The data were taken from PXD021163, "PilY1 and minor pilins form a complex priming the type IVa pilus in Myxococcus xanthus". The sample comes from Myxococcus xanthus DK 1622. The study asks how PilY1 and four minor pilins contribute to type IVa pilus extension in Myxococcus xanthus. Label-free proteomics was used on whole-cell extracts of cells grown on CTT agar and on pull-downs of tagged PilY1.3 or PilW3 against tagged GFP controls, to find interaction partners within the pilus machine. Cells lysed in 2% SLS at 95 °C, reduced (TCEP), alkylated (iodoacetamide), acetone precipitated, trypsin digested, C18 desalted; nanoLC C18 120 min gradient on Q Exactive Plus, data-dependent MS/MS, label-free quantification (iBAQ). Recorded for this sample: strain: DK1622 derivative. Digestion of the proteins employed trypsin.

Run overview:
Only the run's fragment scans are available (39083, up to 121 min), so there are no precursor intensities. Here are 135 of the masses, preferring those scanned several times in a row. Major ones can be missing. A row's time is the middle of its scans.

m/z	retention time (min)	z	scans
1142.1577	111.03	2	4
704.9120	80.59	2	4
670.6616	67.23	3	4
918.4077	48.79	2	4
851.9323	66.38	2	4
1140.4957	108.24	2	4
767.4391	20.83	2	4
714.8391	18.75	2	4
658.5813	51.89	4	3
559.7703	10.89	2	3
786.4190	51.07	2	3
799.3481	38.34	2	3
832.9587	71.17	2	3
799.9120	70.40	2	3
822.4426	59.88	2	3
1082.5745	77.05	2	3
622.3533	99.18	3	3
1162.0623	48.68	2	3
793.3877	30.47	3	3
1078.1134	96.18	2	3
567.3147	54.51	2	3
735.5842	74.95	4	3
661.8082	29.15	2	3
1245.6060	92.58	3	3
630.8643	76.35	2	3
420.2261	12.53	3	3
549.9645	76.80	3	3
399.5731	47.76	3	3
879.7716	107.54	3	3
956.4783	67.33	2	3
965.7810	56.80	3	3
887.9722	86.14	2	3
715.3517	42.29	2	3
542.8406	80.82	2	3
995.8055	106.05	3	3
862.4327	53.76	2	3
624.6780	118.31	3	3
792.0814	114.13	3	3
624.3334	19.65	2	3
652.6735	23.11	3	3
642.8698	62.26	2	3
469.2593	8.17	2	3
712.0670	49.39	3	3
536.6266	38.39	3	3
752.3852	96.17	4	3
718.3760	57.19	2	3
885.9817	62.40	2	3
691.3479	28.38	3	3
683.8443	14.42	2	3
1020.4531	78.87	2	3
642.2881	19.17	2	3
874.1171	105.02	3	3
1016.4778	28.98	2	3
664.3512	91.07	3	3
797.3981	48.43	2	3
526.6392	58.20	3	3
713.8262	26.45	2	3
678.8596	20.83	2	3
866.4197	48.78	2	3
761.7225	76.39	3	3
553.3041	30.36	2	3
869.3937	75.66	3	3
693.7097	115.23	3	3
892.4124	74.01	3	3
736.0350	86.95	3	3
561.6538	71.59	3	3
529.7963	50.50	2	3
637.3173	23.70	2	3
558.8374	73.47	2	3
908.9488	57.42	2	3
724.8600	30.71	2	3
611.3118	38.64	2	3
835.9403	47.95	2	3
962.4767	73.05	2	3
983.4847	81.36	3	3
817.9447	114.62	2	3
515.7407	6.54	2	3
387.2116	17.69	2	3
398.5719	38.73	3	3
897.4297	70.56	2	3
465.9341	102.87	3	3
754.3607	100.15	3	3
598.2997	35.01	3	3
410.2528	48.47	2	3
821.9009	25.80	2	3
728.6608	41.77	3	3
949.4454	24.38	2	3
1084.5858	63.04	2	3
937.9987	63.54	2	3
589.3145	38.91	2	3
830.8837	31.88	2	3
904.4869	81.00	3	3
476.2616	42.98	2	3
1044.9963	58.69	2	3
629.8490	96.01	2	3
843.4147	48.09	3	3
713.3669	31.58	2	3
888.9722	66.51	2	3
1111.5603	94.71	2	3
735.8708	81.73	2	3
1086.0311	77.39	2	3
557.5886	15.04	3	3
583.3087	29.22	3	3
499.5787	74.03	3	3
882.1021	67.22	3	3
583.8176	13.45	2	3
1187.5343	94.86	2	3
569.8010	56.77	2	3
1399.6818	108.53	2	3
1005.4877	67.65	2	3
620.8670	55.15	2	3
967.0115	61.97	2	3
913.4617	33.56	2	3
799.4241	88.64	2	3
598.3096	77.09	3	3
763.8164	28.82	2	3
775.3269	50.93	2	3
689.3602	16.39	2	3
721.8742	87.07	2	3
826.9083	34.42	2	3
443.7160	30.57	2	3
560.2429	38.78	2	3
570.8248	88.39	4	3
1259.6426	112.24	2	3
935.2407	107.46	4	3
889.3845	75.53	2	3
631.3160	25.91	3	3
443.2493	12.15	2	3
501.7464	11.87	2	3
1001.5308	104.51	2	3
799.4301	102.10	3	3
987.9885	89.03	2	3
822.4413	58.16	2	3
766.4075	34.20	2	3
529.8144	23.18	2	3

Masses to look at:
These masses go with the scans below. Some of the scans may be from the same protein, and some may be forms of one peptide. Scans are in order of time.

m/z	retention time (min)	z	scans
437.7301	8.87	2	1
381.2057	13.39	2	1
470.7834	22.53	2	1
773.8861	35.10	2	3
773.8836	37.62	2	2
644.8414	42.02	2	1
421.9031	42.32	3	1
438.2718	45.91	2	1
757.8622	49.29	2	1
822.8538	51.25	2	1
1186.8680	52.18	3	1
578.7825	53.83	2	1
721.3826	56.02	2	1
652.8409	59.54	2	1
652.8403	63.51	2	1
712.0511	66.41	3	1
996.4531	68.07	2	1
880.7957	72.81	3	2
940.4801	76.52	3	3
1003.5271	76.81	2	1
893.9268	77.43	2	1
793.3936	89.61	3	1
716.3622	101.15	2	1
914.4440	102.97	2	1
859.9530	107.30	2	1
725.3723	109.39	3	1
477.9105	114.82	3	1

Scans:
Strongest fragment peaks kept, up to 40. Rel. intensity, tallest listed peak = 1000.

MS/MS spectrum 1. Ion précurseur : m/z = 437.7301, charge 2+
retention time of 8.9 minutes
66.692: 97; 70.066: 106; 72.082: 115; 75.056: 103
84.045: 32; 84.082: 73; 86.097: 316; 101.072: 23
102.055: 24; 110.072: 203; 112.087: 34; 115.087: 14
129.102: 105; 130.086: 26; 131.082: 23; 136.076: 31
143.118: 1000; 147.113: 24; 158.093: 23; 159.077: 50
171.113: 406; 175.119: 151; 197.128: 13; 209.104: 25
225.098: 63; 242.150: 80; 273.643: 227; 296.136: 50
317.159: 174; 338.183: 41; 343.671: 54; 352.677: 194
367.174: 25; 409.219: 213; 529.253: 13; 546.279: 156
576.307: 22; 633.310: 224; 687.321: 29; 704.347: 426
Interpretation: GIASHAYR (99%)
From: Uncharacterized protein (MXAN_5488, Q1D142)
Fragment matches: 86.097 = imm(L/I), 110.072 = imm(H), 112.087 = imm(R-17), 131.082 = internal AS-28, 136.076 = imm(Y), 143.118 = a2, 158.093 = y1-17, 159.077 = internal AS, 171.113 = b2, 175.119 = y1, 209.104 = internal HA, 225.098 = internal SH, 242.150 = b3, 273.643 = y4(2+), 296.136 = internal ASH, 317.159 = y5(2+), 338.183 = y2, 343.671 = y6-18(2+), 352.677 = y6(2+), 367.174 = internal ASHA, 409.219 = y3, 529.253 = y4-17, 546.279 = y4, 633.310 = y5, 687.321 = y6-17, 704.347 = y6

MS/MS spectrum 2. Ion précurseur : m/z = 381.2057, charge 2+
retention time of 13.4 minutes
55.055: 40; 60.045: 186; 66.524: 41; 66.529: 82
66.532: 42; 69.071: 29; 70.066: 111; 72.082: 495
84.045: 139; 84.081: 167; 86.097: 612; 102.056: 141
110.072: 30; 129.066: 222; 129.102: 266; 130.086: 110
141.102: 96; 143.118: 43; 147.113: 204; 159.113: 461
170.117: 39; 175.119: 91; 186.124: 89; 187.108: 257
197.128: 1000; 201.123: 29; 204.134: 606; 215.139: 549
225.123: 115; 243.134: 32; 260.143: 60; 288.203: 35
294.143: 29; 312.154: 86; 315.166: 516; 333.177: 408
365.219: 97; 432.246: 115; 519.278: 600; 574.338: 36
Interpretation: EISVEGK (99%)
From: Chalcone isomerase domain-containing protein (MXAN_4947, Q1D2M0)
Fragment matches: 60.045 = imm(S), 72.082 = imm(V), 84.045 = imm(E-18), 84.081 = imm(K-17), 86.097 = imm(L/I), 102.056 = a1, 129.102 = y1-18, 130.086 = y1-17, 147.113 = y1, 186.124 = y2-18, 187.108 = y2-17, 201.123 = internal IS, 204.134 = y2, 215.139 = a2, 225.123 = b2-18, 243.134 = b2, 260.143 = y5(2+), 312.154 = b3-18, 315.166 = y3-18, 333.177 = y3, 432.246 = y4, 519.278 = y5

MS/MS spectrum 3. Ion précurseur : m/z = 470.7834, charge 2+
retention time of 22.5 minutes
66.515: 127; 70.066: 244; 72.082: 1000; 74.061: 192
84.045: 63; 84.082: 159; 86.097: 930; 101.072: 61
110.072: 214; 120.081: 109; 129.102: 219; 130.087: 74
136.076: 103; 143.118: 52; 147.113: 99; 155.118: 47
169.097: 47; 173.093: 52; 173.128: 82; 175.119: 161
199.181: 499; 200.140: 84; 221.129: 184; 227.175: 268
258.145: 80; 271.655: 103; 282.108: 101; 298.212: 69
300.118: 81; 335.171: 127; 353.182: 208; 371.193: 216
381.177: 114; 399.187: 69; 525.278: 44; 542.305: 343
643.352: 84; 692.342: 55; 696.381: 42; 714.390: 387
Interpretation: LLATPAAQR (99%)
From: Uncharacterized protein (MXAN_5488, Q1D142)
Fragment matches: 70.066 = imm(P), 74.061 = imm(T), 84.045 = imm(Q-17), 86.097 = imm(L/I), 101.072 = imm(Q), 169.097 = internal PA, 173.093 = internal AT, 175.119 = y1, 199.181 = a2, 227.175 = b2, 271.655 = y5(2+), 298.212 = b3, 525.278 = y5-17, 542.305 = y5, 643.352 = y6, 696.381 = y7-18, 714.390 = y7

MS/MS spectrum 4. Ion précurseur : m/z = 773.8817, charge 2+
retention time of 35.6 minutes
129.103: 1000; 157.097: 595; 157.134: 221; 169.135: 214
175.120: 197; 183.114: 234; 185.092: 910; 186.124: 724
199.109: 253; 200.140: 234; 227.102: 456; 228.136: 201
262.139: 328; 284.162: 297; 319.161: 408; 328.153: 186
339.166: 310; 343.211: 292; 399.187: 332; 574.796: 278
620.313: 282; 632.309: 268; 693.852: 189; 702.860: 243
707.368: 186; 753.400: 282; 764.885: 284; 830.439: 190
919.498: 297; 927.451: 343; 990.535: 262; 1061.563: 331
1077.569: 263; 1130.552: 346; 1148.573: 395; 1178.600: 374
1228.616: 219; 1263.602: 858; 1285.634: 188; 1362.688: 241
Interpretation: SPVDGSLRDGMLGKD (99%)
From: Chalcone isomerase domain-containing protein (MXAN_4947, Q1D2M0)
Fragment matches: 157.097 = a2, 185.092 = b2, 186.124 = internal GK, 262.139 = y2, 284.162 = b3, 319.161 = y3, 399.187 = b4, 574.796 = y11(2+), 620.313 = y6, 632.309 = y12(2+), 707.368 = b14(2+), 764.885 = precursor-18(2+), 927.451 = b9, 1130.552 = y11-18, 1148.573 = y11, 1228.616 = b12, 1263.602 = y12, 1285.634 = b13, 1362.688 = y13

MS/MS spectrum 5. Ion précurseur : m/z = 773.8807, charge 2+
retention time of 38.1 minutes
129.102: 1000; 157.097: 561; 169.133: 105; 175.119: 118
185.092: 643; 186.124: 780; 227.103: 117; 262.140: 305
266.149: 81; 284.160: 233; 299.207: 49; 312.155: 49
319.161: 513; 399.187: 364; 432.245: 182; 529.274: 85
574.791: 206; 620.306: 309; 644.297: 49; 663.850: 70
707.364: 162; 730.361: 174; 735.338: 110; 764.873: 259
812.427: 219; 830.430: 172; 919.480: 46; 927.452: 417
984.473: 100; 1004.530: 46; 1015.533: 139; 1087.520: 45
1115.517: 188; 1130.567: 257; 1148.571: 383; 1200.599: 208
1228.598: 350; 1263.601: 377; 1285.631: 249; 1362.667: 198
The same precursor as scan 4, but 2 min later. The peaks in common include scan 4's b14(2+), y2, y3, y6, y11, y11(2+), y12 and y13.
Interpretation: SPVDGSLRDGMLGKD (99%)
From: Chalcone isomerase domain-containing protein (MXAN_4947, Q1D2M0)
Fragment matches: 157.097 = a2, 185.092 = b2, 186.124 = internal GK, 262.140 = y2, 266.149 = b3-18, 284.160 = b3, 299.207 = internal LGK, 312.155 = internal PVD, 319.161 = y3, 399.187 = b4, 432.245 = y4, 574.791 = y11(2+), 620.306 = y6, 707.364 = b14(2+), 730.361 = y14(2+), 735.338 = y7, 764.873 = precursor-18(2+), 812.427 = b8, 927.452 = b9, 984.473 = b10, 1004.530 = y9, 1087.520 = a11, 1115.517 = b11, 1130.567 = y11-18, 1148.571 = y11, 1200.599 = a12, 1228.598 = b12, 1263.601 = y12, 1285.631 = b13, 1362.667 = y13

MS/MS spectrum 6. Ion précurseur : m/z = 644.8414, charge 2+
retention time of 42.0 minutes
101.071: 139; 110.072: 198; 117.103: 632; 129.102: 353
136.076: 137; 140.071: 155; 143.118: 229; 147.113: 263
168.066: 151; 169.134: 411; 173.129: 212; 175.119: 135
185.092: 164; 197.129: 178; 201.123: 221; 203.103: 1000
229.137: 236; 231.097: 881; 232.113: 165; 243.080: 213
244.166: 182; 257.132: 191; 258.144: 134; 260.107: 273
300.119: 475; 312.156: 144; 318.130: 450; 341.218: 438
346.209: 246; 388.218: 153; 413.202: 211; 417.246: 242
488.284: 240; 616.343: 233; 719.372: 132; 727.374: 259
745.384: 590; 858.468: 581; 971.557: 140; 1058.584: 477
Interpretation: TESLLEQAAAQK (99%)
From: TadE-like domain-containing protein (MXAN_1146, Q1DD67)
Fragment matches: 101.071 = imm(Q), 129.102 = y1-18, 147.113 = y1, 173.129 = internal SL-28, 201.123 = internal SL, 203.103 = a2, 231.097 = b2, 258.144 = y2-17, 300.119 = b3-18, 318.130 = b3, 346.209 = y3, 413.202 = b4-18, 417.246 = y4, 488.284 = y5, 616.343 = y6, 727.374 = y7-18, 745.384 = y7, 858.468 = y8, 971.557 = y9, 1058.584 = y10

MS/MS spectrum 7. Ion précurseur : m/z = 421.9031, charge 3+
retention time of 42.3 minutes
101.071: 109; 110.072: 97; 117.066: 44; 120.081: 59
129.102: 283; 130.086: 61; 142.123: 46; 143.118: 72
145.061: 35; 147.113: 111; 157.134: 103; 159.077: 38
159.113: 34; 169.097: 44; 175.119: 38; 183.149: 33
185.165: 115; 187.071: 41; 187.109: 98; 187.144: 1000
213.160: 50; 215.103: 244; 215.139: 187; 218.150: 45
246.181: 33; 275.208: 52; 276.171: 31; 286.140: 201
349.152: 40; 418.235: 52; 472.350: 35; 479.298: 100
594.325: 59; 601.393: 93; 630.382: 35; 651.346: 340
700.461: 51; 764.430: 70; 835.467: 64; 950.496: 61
Interpretation: TIVDAIGDGFKK (99%)
From: Chalcone isomerase domain-containing protein (MXAN_4947, Q1D2M0)
Fragment matches: 120.081 = imm(F), 129.102 = y1-18, 130.086 = y1-17, 147.113 = y1, 159.077 = internal DA-28, 185.165 = internal IV-28, 187.071 = internal DA, 187.109 = internal VD-28, 187.144 = a2, 213.160 = internal IV, 215.103 = internal VD, 215.139 = b2, 275.208 = y2, 276.171 = internal FK, 286.140 = internal VDA, 418.235 = y8(2+), 479.298 = y4, 594.325 = y5, 651.346 = y6, 764.430 = y7, 835.467 = y8, 950.496 = y9

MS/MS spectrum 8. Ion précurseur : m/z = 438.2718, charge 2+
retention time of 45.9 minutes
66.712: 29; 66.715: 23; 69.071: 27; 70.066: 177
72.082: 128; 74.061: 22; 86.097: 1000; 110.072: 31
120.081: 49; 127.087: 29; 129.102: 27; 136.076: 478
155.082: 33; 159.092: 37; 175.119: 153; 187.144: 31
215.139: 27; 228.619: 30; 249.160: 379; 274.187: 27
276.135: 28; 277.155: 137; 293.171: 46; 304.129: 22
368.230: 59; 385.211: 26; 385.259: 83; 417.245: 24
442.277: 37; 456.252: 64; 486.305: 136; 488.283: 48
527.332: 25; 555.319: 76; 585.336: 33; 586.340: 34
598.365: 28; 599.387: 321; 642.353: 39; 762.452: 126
Interpretation: IYITPIR (99%)
From: TadE-like domain-containing protein (MXAN_1146, Q1DD67)
Fragment matches: 70.066 = imm(P), 74.061 = imm(T), 86.097 = imm(L/I), 136.076 = imm(Y), 175.119 = y1, 187.144 = internal IT-28, 215.139 = internal IT, 249.160 = a2, 277.155 = b2, 368.230 = y3-17, 385.259 = y3, 486.305 = y4, 599.387 = y5, 762.452 = y6
Likely also present: RIDAVLGPAIER/3 at m/z 437.26, with 417.245 = y3, 488.283 = y4, 585.336 = y5, 642.353 = y6

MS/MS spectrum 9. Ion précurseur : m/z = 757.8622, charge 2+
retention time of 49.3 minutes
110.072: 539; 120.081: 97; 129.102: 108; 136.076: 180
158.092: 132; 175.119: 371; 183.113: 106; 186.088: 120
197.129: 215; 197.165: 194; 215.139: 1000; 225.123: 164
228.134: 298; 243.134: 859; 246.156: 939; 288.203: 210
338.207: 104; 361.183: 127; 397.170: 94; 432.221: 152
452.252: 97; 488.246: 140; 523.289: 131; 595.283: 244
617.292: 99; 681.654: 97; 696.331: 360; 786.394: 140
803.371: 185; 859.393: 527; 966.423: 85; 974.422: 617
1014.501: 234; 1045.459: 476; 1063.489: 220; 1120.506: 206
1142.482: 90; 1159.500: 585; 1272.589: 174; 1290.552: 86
Interpretation: ELLNADYTYADAR (99%)
From: Uncharacterized protein (MXAN_5488, Q1D142)
Fragment matches: 136.076 = imm(Y), 158.092 = y1-17, 175.119 = y1, 186.088 = internal NA, 215.139 = a2, 225.123 = b2-18, 228.134 = internal LN, 243.134 = b2, 246.156 = y2, 338.207 = b3-18, 361.183 = y3, 432.221 = y4, 452.252 = b4-18, 523.289 = b5-18, 595.283 = y5, 696.331 = y6, 859.393 = y7, 974.422 = y8, 1045.459 = y9, 1142.482 = y10-17, 1159.500 = y10, 1272.589 = y11
Likely also present: LDARPQAFDHGPYWESPER/3 at m/z 757.69, with 488.246 = y4, 617.292 = y5, 803.371 = y6, 1014.501 = b9, 1063.489 = y8, 1120.506 = y9

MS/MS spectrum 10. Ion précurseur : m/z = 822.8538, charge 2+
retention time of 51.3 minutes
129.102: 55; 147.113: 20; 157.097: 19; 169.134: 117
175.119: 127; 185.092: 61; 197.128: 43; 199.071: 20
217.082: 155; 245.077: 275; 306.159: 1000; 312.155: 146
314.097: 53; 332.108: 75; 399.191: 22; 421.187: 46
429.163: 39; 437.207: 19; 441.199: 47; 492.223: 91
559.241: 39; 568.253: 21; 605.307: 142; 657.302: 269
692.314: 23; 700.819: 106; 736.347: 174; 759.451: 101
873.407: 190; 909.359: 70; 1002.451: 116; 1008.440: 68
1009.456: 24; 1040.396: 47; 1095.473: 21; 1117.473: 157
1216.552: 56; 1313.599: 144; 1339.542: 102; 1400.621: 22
Interpretation: DESPVDEHMLADMR (99%)
From: Uncharacterized protein (MXAN_5488, Q1D142)
Fragment matches: 157.097 = internal SP-28, 169.134 = internal PV-28, 175.119 = y1, 185.092 = internal SP, 197.128 = internal PV, 217.082 = a2, 245.077 = b2, 306.159 = y2, 312.155 = internal PVD, 314.097 = b3-18, 332.108 = b3, 421.187 = y3, 429.163 = b4, 437.207 = y7(2+), 441.199 = internal PVDE, 492.223 = y4, 559.241 = y9(2+), 605.307 = y5, 657.302 = y11(2+), 700.819 = y12(2+), 736.347 = y6, 873.407 = y7, 909.359 = b8, 1002.451 = y8, 1040.396 = b9, 1117.473 = y9, 1216.552 = y10, 1313.599 = y11, 1339.542 = b12, 1400.621 = y12

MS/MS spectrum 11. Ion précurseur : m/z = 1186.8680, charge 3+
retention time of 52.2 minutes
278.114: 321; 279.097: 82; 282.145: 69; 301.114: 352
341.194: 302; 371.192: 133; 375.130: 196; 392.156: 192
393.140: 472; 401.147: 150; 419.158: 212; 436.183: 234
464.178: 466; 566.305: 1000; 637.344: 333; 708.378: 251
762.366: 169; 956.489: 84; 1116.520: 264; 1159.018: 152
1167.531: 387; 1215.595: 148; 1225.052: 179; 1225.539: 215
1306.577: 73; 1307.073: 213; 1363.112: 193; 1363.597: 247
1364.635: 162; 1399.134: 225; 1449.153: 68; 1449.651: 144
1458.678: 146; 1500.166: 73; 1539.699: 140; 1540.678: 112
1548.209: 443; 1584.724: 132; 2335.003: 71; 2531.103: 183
Interpretation: unknown

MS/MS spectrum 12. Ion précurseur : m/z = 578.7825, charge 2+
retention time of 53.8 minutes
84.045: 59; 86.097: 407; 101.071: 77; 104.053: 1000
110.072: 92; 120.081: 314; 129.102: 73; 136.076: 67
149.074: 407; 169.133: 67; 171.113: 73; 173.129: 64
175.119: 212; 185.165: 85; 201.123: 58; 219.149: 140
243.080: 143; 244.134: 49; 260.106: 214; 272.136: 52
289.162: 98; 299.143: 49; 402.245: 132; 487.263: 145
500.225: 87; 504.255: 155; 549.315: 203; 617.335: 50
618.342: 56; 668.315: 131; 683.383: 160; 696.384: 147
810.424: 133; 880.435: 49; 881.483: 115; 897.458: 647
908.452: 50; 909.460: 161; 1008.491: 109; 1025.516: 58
Interpretation: MQSNFFLNR (99%)
From: TadE-like domain-containing protein (MXAN_1146, Q1DD67)
Fragment matches: 84.045 = imm(Q-17), 86.097 = imm(L/I), 101.071 = imm(Q), 104.053 = imm(M), 120.081 = imm(F), 175.119 = y1, 243.080 = b2-17, 260.106 = b2, 272.136 = y2-17, 289.162 = y2, 402.245 = y3, 504.255 = y8-18(2+), 549.315 = y4, 696.384 = y5, 810.424 = y6, 880.435 = y7-17, 897.458 = y7, 1008.491 = y8-17, 1025.516 = y8

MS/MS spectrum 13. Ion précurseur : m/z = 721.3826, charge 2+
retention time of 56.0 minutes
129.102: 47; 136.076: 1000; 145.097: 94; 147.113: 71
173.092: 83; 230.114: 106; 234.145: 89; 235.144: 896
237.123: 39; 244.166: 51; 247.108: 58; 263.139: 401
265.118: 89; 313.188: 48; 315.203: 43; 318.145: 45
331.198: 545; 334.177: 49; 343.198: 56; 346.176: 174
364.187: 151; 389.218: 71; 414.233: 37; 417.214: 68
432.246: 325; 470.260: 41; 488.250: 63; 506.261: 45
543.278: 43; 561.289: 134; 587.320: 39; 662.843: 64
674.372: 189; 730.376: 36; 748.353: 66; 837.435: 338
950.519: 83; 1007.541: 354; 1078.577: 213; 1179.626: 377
Interpretation: VYTAGLYLETPSK (99%)
From: Chalcone isomerase domain-containing protein (MXAN_4947, Q1D2M0)
Fragment matches: 129.102 = y1-18, 136.076 = imm(Y), 145.097 = internal TA-28, 147.113 = y1, 173.092 = internal TA, 230.114 = internal TAG, 234.145 = y2, 235.144 = a2, 237.123 = internal YT-28, 247.108 = internal YT-18, 263.139 = b2, 265.118 = internal YT, 313.188 = y3-18, 331.198 = y3, 334.177 = internal GLY, 343.198 = internal TAGL, 346.176 = b3-18, 364.187 = b3, 414.233 = y4-18, 417.214 = b4-18, 432.246 = y4, 543.278 = y5-18, 561.289 = y5, 587.320 = b6-18, 662.843 = y12-18(2+), 674.372 = y6, 837.435 = y7, 950.519 = y8, 1007.541 = y9, 1078.577 = y10, 1179.626 = y11

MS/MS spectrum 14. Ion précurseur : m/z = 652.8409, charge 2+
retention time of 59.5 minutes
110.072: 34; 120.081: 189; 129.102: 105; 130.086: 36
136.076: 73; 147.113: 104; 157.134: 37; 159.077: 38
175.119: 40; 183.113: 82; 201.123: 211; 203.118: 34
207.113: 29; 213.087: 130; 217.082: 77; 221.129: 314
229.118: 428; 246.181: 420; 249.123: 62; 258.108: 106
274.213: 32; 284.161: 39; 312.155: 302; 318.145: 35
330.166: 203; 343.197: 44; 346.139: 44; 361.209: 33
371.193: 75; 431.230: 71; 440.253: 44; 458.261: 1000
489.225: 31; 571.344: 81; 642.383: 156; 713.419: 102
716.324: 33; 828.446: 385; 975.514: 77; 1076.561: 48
Interpretation: LDTFN(deam)AAIPDVK (99%)
From: Chalcone isomerase domain-containing protein (MXAN_4947, Q1D2M0)
Fragment matches: 120.081 = imm(F), 129.102 = y1-18, 130.086 = y1-17, 147.113 = y1, 201.123 = a2, 213.087 = internal PD, 217.082 = internal DT, 221.129 = internal TF-28, 229.118 = b2, 246.181 = y2, 249.123 = internal TF, 258.108 = internal N(deam)AA, 312.155 = b3-18, 330.166 = b3, 343.197 = y3-18, 361.209 = y3, 371.193 = internal N(deam)AAI, 440.253 = y4-18, 458.261 = y4, 571.344 = y5, 642.383 = y6, 713.419 = y7, 716.324 = b7-18, 828.446 = y8, 975.514 = y9, 1076.561 = y10

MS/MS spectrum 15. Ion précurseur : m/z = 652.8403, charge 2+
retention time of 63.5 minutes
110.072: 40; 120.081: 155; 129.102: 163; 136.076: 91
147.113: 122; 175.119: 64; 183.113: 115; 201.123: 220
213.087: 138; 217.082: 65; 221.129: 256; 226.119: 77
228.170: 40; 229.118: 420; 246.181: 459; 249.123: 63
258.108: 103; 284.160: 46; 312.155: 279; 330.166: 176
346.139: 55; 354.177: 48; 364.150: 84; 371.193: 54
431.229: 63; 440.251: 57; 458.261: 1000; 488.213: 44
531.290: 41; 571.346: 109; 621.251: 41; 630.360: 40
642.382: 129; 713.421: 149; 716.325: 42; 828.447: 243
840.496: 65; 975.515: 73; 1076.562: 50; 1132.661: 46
The same precursor as scan 14, but 4 min later. Shared peaks include that scan's y2, y4, y5, y6, y7, y8, y9 and y10.
Interpretation: LDTFN(deam)AAIPDVK (99%)
From: Chalcone isomerase domain-containing protein (MXAN_4947, Q1D2M0)
Fragment matches: 120.081 = imm(F), 129.102 = y1-18, 147.113 = y1, 201.123 = a2, 213.087 = internal PD, 217.082 = internal DT, 221.129 = internal TF-28, 228.170 = y2-18, 229.118 = b2, 246.181 = y2, 249.123 = internal TF, 258.108 = internal N(deam)AA, 312.155 = b3-18, 330.166 = b3, 346.139 = internal DTF-18, 364.150 = internal DTF, 371.193 = internal N(deam)AAI, 440.251 = y4-18, 458.261 = y4, 571.346 = y5, 642.382 = y6, 713.421 = y7, 716.325 = b7-18, 828.447 = y8, 975.515 = y9, 1076.562 = y10

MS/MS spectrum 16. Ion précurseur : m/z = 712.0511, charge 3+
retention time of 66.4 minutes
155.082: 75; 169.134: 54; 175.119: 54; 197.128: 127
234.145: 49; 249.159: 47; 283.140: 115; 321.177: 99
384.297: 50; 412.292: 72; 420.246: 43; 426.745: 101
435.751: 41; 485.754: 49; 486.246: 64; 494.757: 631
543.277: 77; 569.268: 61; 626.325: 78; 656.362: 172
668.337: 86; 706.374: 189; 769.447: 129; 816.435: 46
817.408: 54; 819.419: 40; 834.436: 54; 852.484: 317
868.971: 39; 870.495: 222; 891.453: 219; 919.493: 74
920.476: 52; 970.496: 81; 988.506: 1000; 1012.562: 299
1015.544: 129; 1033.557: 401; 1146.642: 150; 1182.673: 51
Interpretation: KGDELILTYIPGQGTQVSSK (99%)
From: Chalcone isomerase domain-containing protein (MXAN_4947, Q1D2M0)
Fragment matches: 155.082 = internal PG, 234.145 = y2, 283.140 = b3-18, 321.177 = y3, 420.246 = y4, 426.745 = b8-18(2+), 435.751 = b8(2+), 485.754 = y10-18(2+), 486.246 = y10-17(2+), 494.757 = y10(2+), 543.277 = b5, 569.268 = internal PGQGTQ, 656.362 = b6, 706.374 = y7, 769.447 = b7, 817.408 = y8-17, 834.436 = y8, 852.484 = b8-18, 870.495 = b8, 891.453 = y9, 970.496 = y10-18, 988.506 = y10, 1015.544 = b9-18, 1033.557 = b9, 1146.642 = b10

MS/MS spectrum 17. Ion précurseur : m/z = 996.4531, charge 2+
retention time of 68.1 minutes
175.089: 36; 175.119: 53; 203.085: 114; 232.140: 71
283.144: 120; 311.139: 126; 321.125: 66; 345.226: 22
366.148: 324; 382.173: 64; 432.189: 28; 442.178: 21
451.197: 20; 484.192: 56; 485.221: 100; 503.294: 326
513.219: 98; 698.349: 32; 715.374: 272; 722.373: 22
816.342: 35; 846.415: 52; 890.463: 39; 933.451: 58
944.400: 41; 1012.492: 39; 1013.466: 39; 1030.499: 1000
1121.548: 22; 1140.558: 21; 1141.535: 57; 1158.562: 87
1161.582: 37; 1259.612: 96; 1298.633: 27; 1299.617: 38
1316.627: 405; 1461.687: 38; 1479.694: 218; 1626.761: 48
Interpretation: MAYFYGTQPSMPDGTLGR (99%)
From: Uncharacterized protein (MXAN_5488, Q1D142)
Fragment matches: 175.089 = a2, 175.119 = y1, 203.085 = b2, 232.140 = y2, 283.144 = internal YF-28, 311.139 = internal YF, 345.226 = y3, 366.148 = b3, 485.221 = a4, 503.294 = y5, 513.219 = b4, 698.349 = y7-17, 715.374 = y7, 816.342 = b7-18, 846.415 = y8, 933.451 = y9, 944.400 = b8-18, 1012.492 = y10-18, 1013.466 = y10-17, 1030.499 = y10, 1140.558 = y11-18, 1141.535 = y11-17, 1158.562 = y11, 1259.612 = y12, 1316.627 = y13, 1461.687 = y14-18, 1479.694 = y14, 1626.761 = y15

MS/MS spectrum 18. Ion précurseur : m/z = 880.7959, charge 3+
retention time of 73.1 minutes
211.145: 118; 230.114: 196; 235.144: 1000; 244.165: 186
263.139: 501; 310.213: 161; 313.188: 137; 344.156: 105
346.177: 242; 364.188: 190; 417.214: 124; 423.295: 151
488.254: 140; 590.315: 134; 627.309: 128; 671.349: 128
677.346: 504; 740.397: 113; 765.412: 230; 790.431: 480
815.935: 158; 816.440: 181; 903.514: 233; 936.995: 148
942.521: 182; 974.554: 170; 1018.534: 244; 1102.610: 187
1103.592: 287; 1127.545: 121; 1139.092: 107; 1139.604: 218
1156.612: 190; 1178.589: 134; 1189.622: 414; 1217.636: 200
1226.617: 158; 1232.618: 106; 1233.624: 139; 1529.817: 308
Against scan 13, the neutral mass is about 1198.62 Da heavier. Recurring here: that scan's b2 and b3. Moved by the same mass: that scan's y3 to 1529.817 (y15 here).
Interpretation: VYTAGLYLETPSKDGAAIISSDQIK (99%)
From: Chalcone isomerase domain-containing protein (MXAN_4947, Q1D2M0)
Fragment matches: 230.114 = internal TAG, 235.144 = a2, 263.139 = b2, 313.188 = internal PSK, 346.177 = b3-18, 364.188 = b3, 417.214 = b4-18, 590.315 = y5, 677.346 = y6, 765.412 = y15(2+), 790.431 = y7, 815.935 = y16(2+), 816.440 = y16(2+) isotope, 903.514 = y8, 936.995 = y18(2+), 974.554 = y9, 1018.534 = y19(2+), 1102.610 = y11, 1103.592 = y21(2+), 1139.092 = y22(2+), 1189.622 = y23(2+), 1217.636 = y12, 1529.817 = y15

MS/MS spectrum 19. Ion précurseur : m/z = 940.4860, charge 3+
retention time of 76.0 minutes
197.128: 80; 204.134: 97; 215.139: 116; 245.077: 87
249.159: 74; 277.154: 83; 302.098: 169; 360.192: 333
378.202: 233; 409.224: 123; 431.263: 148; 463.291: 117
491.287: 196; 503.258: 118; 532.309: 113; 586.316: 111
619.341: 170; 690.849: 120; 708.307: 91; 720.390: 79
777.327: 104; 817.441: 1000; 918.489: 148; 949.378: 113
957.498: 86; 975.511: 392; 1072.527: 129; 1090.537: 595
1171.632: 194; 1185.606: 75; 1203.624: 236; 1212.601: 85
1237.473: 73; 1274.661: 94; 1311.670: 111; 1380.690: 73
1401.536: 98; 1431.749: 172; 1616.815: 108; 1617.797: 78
Interpretation: unknown

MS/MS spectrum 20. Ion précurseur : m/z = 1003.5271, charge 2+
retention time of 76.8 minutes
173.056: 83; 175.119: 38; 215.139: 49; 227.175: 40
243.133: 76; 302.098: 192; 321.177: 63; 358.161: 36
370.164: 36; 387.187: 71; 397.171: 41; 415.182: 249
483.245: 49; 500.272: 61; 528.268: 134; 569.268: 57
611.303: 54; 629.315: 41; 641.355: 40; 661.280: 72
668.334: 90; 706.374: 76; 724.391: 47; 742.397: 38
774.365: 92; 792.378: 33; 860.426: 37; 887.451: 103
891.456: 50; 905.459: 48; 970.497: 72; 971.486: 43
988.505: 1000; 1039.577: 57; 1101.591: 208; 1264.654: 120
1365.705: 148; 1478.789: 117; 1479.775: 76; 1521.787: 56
Against scan 16, this peptide measures about 128.09 Da lighter. The peaks in common include scan 16's y3, y7, y9 and y10. Moved by the same mass: scan 16's b5 to 415.182 (b4 here), b6 to 528.268 (b5 here), b7 to 641.355 (b6 here), b8 to 742.397 (b7 here), b9 to 905.459 (b8 here).
Interpretation: GDELILTYIPGQGTQVSSK (99%)
From: Chalcone isomerase domain-containing protein (MXAN_4947, Q1D2M0)
Fragment matches: 173.056 = b2, 215.139 = internal LT, 227.175 = internal LI, 243.133 = internal EL, 302.098 = b3, 321.177 = y3, 358.161 = internal DEL, 387.187 = a4, 397.171 = b4-18, 415.182 = b4, 500.272 = a5, 528.268 = b5, 569.268 = internal PGQGTQ, 641.355 = b6, 706.374 = y7, 724.391 = b7-18, 742.397 = b7, 887.451 = b8-18, 891.456 = y9, 905.459 = b8, 970.497 = y10-18, 971.486 = y10-17, 988.505 = y10, 1101.591 = y11, 1264.654 = y12, 1365.705 = y13, 1478.789 = y14

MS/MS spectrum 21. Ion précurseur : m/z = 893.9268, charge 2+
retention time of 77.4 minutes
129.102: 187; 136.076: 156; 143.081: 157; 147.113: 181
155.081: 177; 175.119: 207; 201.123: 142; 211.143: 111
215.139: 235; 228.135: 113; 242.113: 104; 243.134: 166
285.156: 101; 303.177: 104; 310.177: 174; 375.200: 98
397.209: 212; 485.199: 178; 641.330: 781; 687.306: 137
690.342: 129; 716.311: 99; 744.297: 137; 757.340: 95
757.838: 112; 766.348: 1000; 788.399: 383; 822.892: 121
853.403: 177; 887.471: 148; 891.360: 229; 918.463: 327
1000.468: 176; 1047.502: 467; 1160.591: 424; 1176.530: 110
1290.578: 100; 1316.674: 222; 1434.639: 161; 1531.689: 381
Interpretation: AALPGSNEC(cam)VFPFSYK (99%)
From: TadE-like domain-containing protein (MXAN_1146, Q1DD67)
Fragment matches: 129.102 = y1-18, 136.076 = imm(Y), 143.081 = b2, 147.113 = y1, 155.081 = internal PG, 211.143 = internal LP, 242.113 = internal PGS, 310.177 = y2, 397.209 = y3, 485.199 = internal PGSNE, 641.330 = y5, 757.340 = y13-18(2+), 757.838 = y13-17(2+), 766.348 = y13(2+), 788.399 = y6, 822.892 = y14(2+), 887.471 = y7, 1047.502 = y8, 1176.530 = y9, 1290.578 = y10, 1434.639 = y12, 1531.689 = y13

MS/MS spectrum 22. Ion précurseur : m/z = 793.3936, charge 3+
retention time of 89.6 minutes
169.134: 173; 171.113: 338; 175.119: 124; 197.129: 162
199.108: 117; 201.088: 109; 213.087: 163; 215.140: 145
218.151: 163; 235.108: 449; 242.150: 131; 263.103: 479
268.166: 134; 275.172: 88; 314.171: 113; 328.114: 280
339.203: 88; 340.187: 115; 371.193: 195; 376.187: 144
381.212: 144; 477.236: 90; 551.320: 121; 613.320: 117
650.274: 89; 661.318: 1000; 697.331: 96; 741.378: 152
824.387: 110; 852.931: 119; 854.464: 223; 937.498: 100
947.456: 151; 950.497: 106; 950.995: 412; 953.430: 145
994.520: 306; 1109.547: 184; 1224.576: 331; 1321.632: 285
Interpretation: unassigned

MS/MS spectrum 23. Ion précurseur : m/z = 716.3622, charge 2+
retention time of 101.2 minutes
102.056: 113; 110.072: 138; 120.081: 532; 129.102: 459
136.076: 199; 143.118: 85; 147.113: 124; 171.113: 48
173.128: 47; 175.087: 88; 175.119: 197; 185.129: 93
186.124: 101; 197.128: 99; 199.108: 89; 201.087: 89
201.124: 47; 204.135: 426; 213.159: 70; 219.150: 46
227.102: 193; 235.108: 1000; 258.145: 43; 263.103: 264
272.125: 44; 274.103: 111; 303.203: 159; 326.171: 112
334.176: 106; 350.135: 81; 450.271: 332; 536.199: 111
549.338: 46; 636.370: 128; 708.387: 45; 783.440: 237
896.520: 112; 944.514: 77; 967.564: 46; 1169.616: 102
Interpretation: DFSDALFSVFVGK (99%)
From: Chalcone isomerase domain-containing protein (MXAN_4947, Q1D2M0)
Fragment matches: 120.081 = imm(F), 129.102 = y1-18, 147.113 = y1, 185.129 = internal AL, 186.124 = y2-18, 204.135 = y2, 235.108 = a2, 263.103 = b2, 274.103 = internal SDA, 303.203 = y3, 334.176 = internal FSV, 350.135 = b3, 450.271 = y4, 536.199 = b5, 549.338 = y5, 636.370 = y6, 783.440 = y7, 896.520 = y8, 967.564 = y9, 1169.616 = y11

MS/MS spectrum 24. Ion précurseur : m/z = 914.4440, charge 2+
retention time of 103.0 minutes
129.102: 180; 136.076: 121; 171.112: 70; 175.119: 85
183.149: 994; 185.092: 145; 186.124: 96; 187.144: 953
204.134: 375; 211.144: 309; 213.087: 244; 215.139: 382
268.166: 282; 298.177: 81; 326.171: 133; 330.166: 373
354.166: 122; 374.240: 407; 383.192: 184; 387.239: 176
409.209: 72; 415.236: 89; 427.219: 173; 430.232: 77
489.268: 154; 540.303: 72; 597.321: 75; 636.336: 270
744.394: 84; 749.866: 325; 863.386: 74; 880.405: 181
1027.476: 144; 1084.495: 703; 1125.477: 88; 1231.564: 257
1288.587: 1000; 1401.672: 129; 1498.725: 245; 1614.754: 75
Interpretation: TLDPIGFGFEDFDGLGK (99%)
From: Uncharacterized protein (MXAN_5488, Q1D142)
Fragment matches: 129.102 = y1-18, 171.112 = internal IG, 183.149 = internal PI-28, 185.092 = internal DP-28, 186.124 = y2-18, 187.144 = a2, 204.134 = y2, 211.144 = internal PI, 213.087 = internal DP, 215.139 = b2, 268.166 = internal PIG, 326.171 = internal LDP, 330.166 = b3, 374.240 = y4, 383.192 = internal DPIG, 409.209 = b4-18, 415.236 = internal PIGF, 427.219 = b4, 489.268 = y5, 540.303 = b5, 597.321 = b6, 636.336 = y6, 744.394 = b7, 749.866 = y14(2+), 863.386 = y8-17, 880.405 = y8, 1027.476 = y9, 1084.495 = y10, 1231.564 = y11, 1288.587 = y12, 1401.672 = y13, 1498.725 = y14

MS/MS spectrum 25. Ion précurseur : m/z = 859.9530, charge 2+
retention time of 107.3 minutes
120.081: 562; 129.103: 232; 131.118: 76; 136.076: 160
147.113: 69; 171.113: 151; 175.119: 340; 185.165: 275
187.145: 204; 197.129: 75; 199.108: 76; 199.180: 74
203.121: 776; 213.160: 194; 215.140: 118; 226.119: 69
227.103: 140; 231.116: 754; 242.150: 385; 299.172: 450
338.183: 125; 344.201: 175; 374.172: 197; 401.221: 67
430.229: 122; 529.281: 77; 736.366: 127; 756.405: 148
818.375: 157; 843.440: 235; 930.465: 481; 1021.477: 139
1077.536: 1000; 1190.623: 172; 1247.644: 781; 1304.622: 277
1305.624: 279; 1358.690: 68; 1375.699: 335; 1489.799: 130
Interpretation: MVLQGIFSSASFLYR (99%)
From: Uncharacterized protein (MXAN_5488, Q1D142)
Fragment matches: 120.081 = imm(F), 136.076 = imm(Y), 171.113 = internal GI, 175.119 = y1, 185.165 = internal VL-28, 203.121 = a2, 213.160 = internal VL, 231.116 = b2, 242.150 = internal LQ, 299.172 = internal LQG, 338.183 = y2, 344.201 = b3, 529.281 = b5, 756.405 = y6, 843.440 = y7, 930.465 = y8, 1077.536 = y9, 1190.623 = y10, 1247.644 = y11, 1375.699 = y12

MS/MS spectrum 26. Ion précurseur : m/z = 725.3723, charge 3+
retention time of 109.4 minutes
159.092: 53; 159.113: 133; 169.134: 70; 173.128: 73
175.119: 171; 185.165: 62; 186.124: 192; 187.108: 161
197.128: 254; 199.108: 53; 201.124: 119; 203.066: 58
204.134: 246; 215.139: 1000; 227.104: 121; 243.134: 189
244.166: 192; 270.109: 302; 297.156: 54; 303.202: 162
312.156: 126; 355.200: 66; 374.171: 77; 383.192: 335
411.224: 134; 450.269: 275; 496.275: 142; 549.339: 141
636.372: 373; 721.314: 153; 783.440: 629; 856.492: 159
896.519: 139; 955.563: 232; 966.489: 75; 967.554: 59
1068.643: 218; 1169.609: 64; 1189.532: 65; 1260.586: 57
Against scan 23, the neutral mass is about 742.39 Da heavier. The peaks in common include that scan's y3, y4, y5, y6, y7, y8, y9 and y11.
Interpretation: EISVEGKDFSDALFSVFVGK (99%)
From: Chalcone isomerase domain-containing protein (MXAN_4947, Q1D2M0)
Fragment matches: 173.128 = internal IS-28, 186.124 = y2-18, 187.108 = y2-17, 201.124 = internal IS, 203.066 = internal SD, 204.134 = y2, 215.139 = a2, 243.134 = b2, 303.202 = y3, 312.156 = b3-18, 411.224 = b4-18, 450.269 = y4, 549.339 = y5, 636.372 = y6, 783.440 = y7, 896.519 = y8, 966.489 = y18(2+), 967.554 = y9, 1169.609 = y11, 1189.532 = b11-18, 1260.586 = b12-18

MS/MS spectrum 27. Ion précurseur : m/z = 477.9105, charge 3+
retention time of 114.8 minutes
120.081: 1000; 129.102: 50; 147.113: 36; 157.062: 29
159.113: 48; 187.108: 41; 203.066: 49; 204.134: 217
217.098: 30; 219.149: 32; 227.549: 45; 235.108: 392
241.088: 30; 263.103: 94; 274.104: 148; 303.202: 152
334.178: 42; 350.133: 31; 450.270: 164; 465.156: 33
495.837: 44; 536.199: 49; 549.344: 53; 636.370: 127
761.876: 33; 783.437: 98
The same neutral mass as scan 23, in a different charge state, but 14 min later. The peaks in common include that scan's b5, y1, y2, y3, y4, y5, y6 and y7.
Interpretation: DFSDALFSVFVGK (99%)
From: Chalcone isomerase domain-containing protein (MXAN_4947, Q1D2M0)
Fragment matches: 120.081 = imm(F), 129.102 = y1-18, 147.113 = y1, 187.108 = y2-17, 203.066 = internal SD, 204.134 = y2, 235.108 = a2, 263.103 = b2, 274.104 = internal SDA, 303.202 = y3, 334.178 = internal FSV, 350.133 = b3, 450.270 = y4, 465.156 = b4, 536.199 = b5, 549.344 = y5, 636.370 = y6, 783.437 = y7

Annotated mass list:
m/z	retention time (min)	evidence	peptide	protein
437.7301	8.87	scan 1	GIASHAYR	Uncharacterized protein (Q1D142)
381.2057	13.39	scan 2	EISVEGK	Chalcone isomerase domain-containing protein (Q1D2M0)
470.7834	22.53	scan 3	LLATPAAQR	Uncharacterized protein (Q1D142)
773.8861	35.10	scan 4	SPVDGSLRDGMLGKD	Chalcone isomerase domain-containing protein (Q1D2M0)
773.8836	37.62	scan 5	SPVDGSLRDGMLGKD	Chalcone isomerase domain-containing protein (Q1D2M0)
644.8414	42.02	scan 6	TESLLEQAAAQK	TadE-like domain-containing protein (Q1DD67)
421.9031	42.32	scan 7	TIVDAIGDGFKK	Chalcone isomerase domain-containing protein (Q1D2M0)
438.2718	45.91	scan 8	IYITPIR	TadE-like domain-containing protein (Q1DD67)
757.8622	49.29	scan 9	ELLNADYTYADAR	Uncharacterized protein (Q1D142)
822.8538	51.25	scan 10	DESPVDEHMLADMR	Uncharacterized protein (Q1D142)
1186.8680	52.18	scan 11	unknown	-
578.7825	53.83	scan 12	MQSNFFLNR	TadE-like domain-containing protein (Q1DD67)
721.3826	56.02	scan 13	VYTAGLYLETPSK	Chalcone isomerase domain-containing protein (Q1D2M0)
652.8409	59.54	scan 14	LDTFN(deam)AAIPDVK	Chalcone isomerase domain-containing protein (Q1D2M0)
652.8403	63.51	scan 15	LDTFN(deam)AAIPDVK	Chalcone isomerase domain-containing protein (Q1D2M0)
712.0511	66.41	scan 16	KGDELILTYIPGQGTQVSSK	Chalcone isomerase domain-containing protein (Q1D2M0)
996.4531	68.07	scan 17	MAYFYGTQPSMPDGTLGR	Uncharacterized protein (Q1D142)
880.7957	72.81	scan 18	VYTAGLYLETPSKDGAAIISSDQIK	Chalcone isomerase domain-containing protein (Q1D2M0)
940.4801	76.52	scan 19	unknown	-
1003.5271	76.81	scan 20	GDELILTYIPGQGTQVSSK	Chalcone isomerase domain-containing protein (Q1D2M0)
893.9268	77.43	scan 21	AALPGSNEC(cam)VFPFSYK	TadE-like domain-containing protein (Q1DD67)
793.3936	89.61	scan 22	unknown	-
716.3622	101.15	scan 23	DFSDALFSVFVGK	Chalcone isomerase domain-containing protein (Q1D2M0)
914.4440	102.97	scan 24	TLDPIGFGFEDFDGLGK	Uncharacterized protein (Q1D142)
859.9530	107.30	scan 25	MVLQGIFSSASFLYR	Uncharacterized protein (Q1D142)
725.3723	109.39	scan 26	EISVEGKDFSDALFSVFVGK	Chalcone isomerase domain-containing protein (Q1D2M0)
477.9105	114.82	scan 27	DFSDALFSVFVGK	Chalcone isomerase domain-containing protein (Q1D2M0)

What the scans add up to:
- Scans 1, 3, 9, 10, 17, 24 and 25: 7 peptides of Uncharacterized protein (MXAN_5488, Q1D142). These scans cover residues 160-167, 197-211, 271-279, 336-366, 449-465 and 522-535 of its 568 residues.
- Scans 2, 4, 5, 7, 13, 14, 15, 16, 18, 20, 23, 26 and 27: 10 peptides of Chalcone isomerase domain-containing protein (MXAN_4947, Q1D2M0). These scans cover residues 54-78, 92-103, 116-147 and 151-185 of its 185 residues.
- Scans 6, 8, 12 and 21: 4 peptides of TadE-like domain-containing protein (MXAN_1146, Q1DD67). These scans cover residues 207-225 and 232-256 of its 260 residues.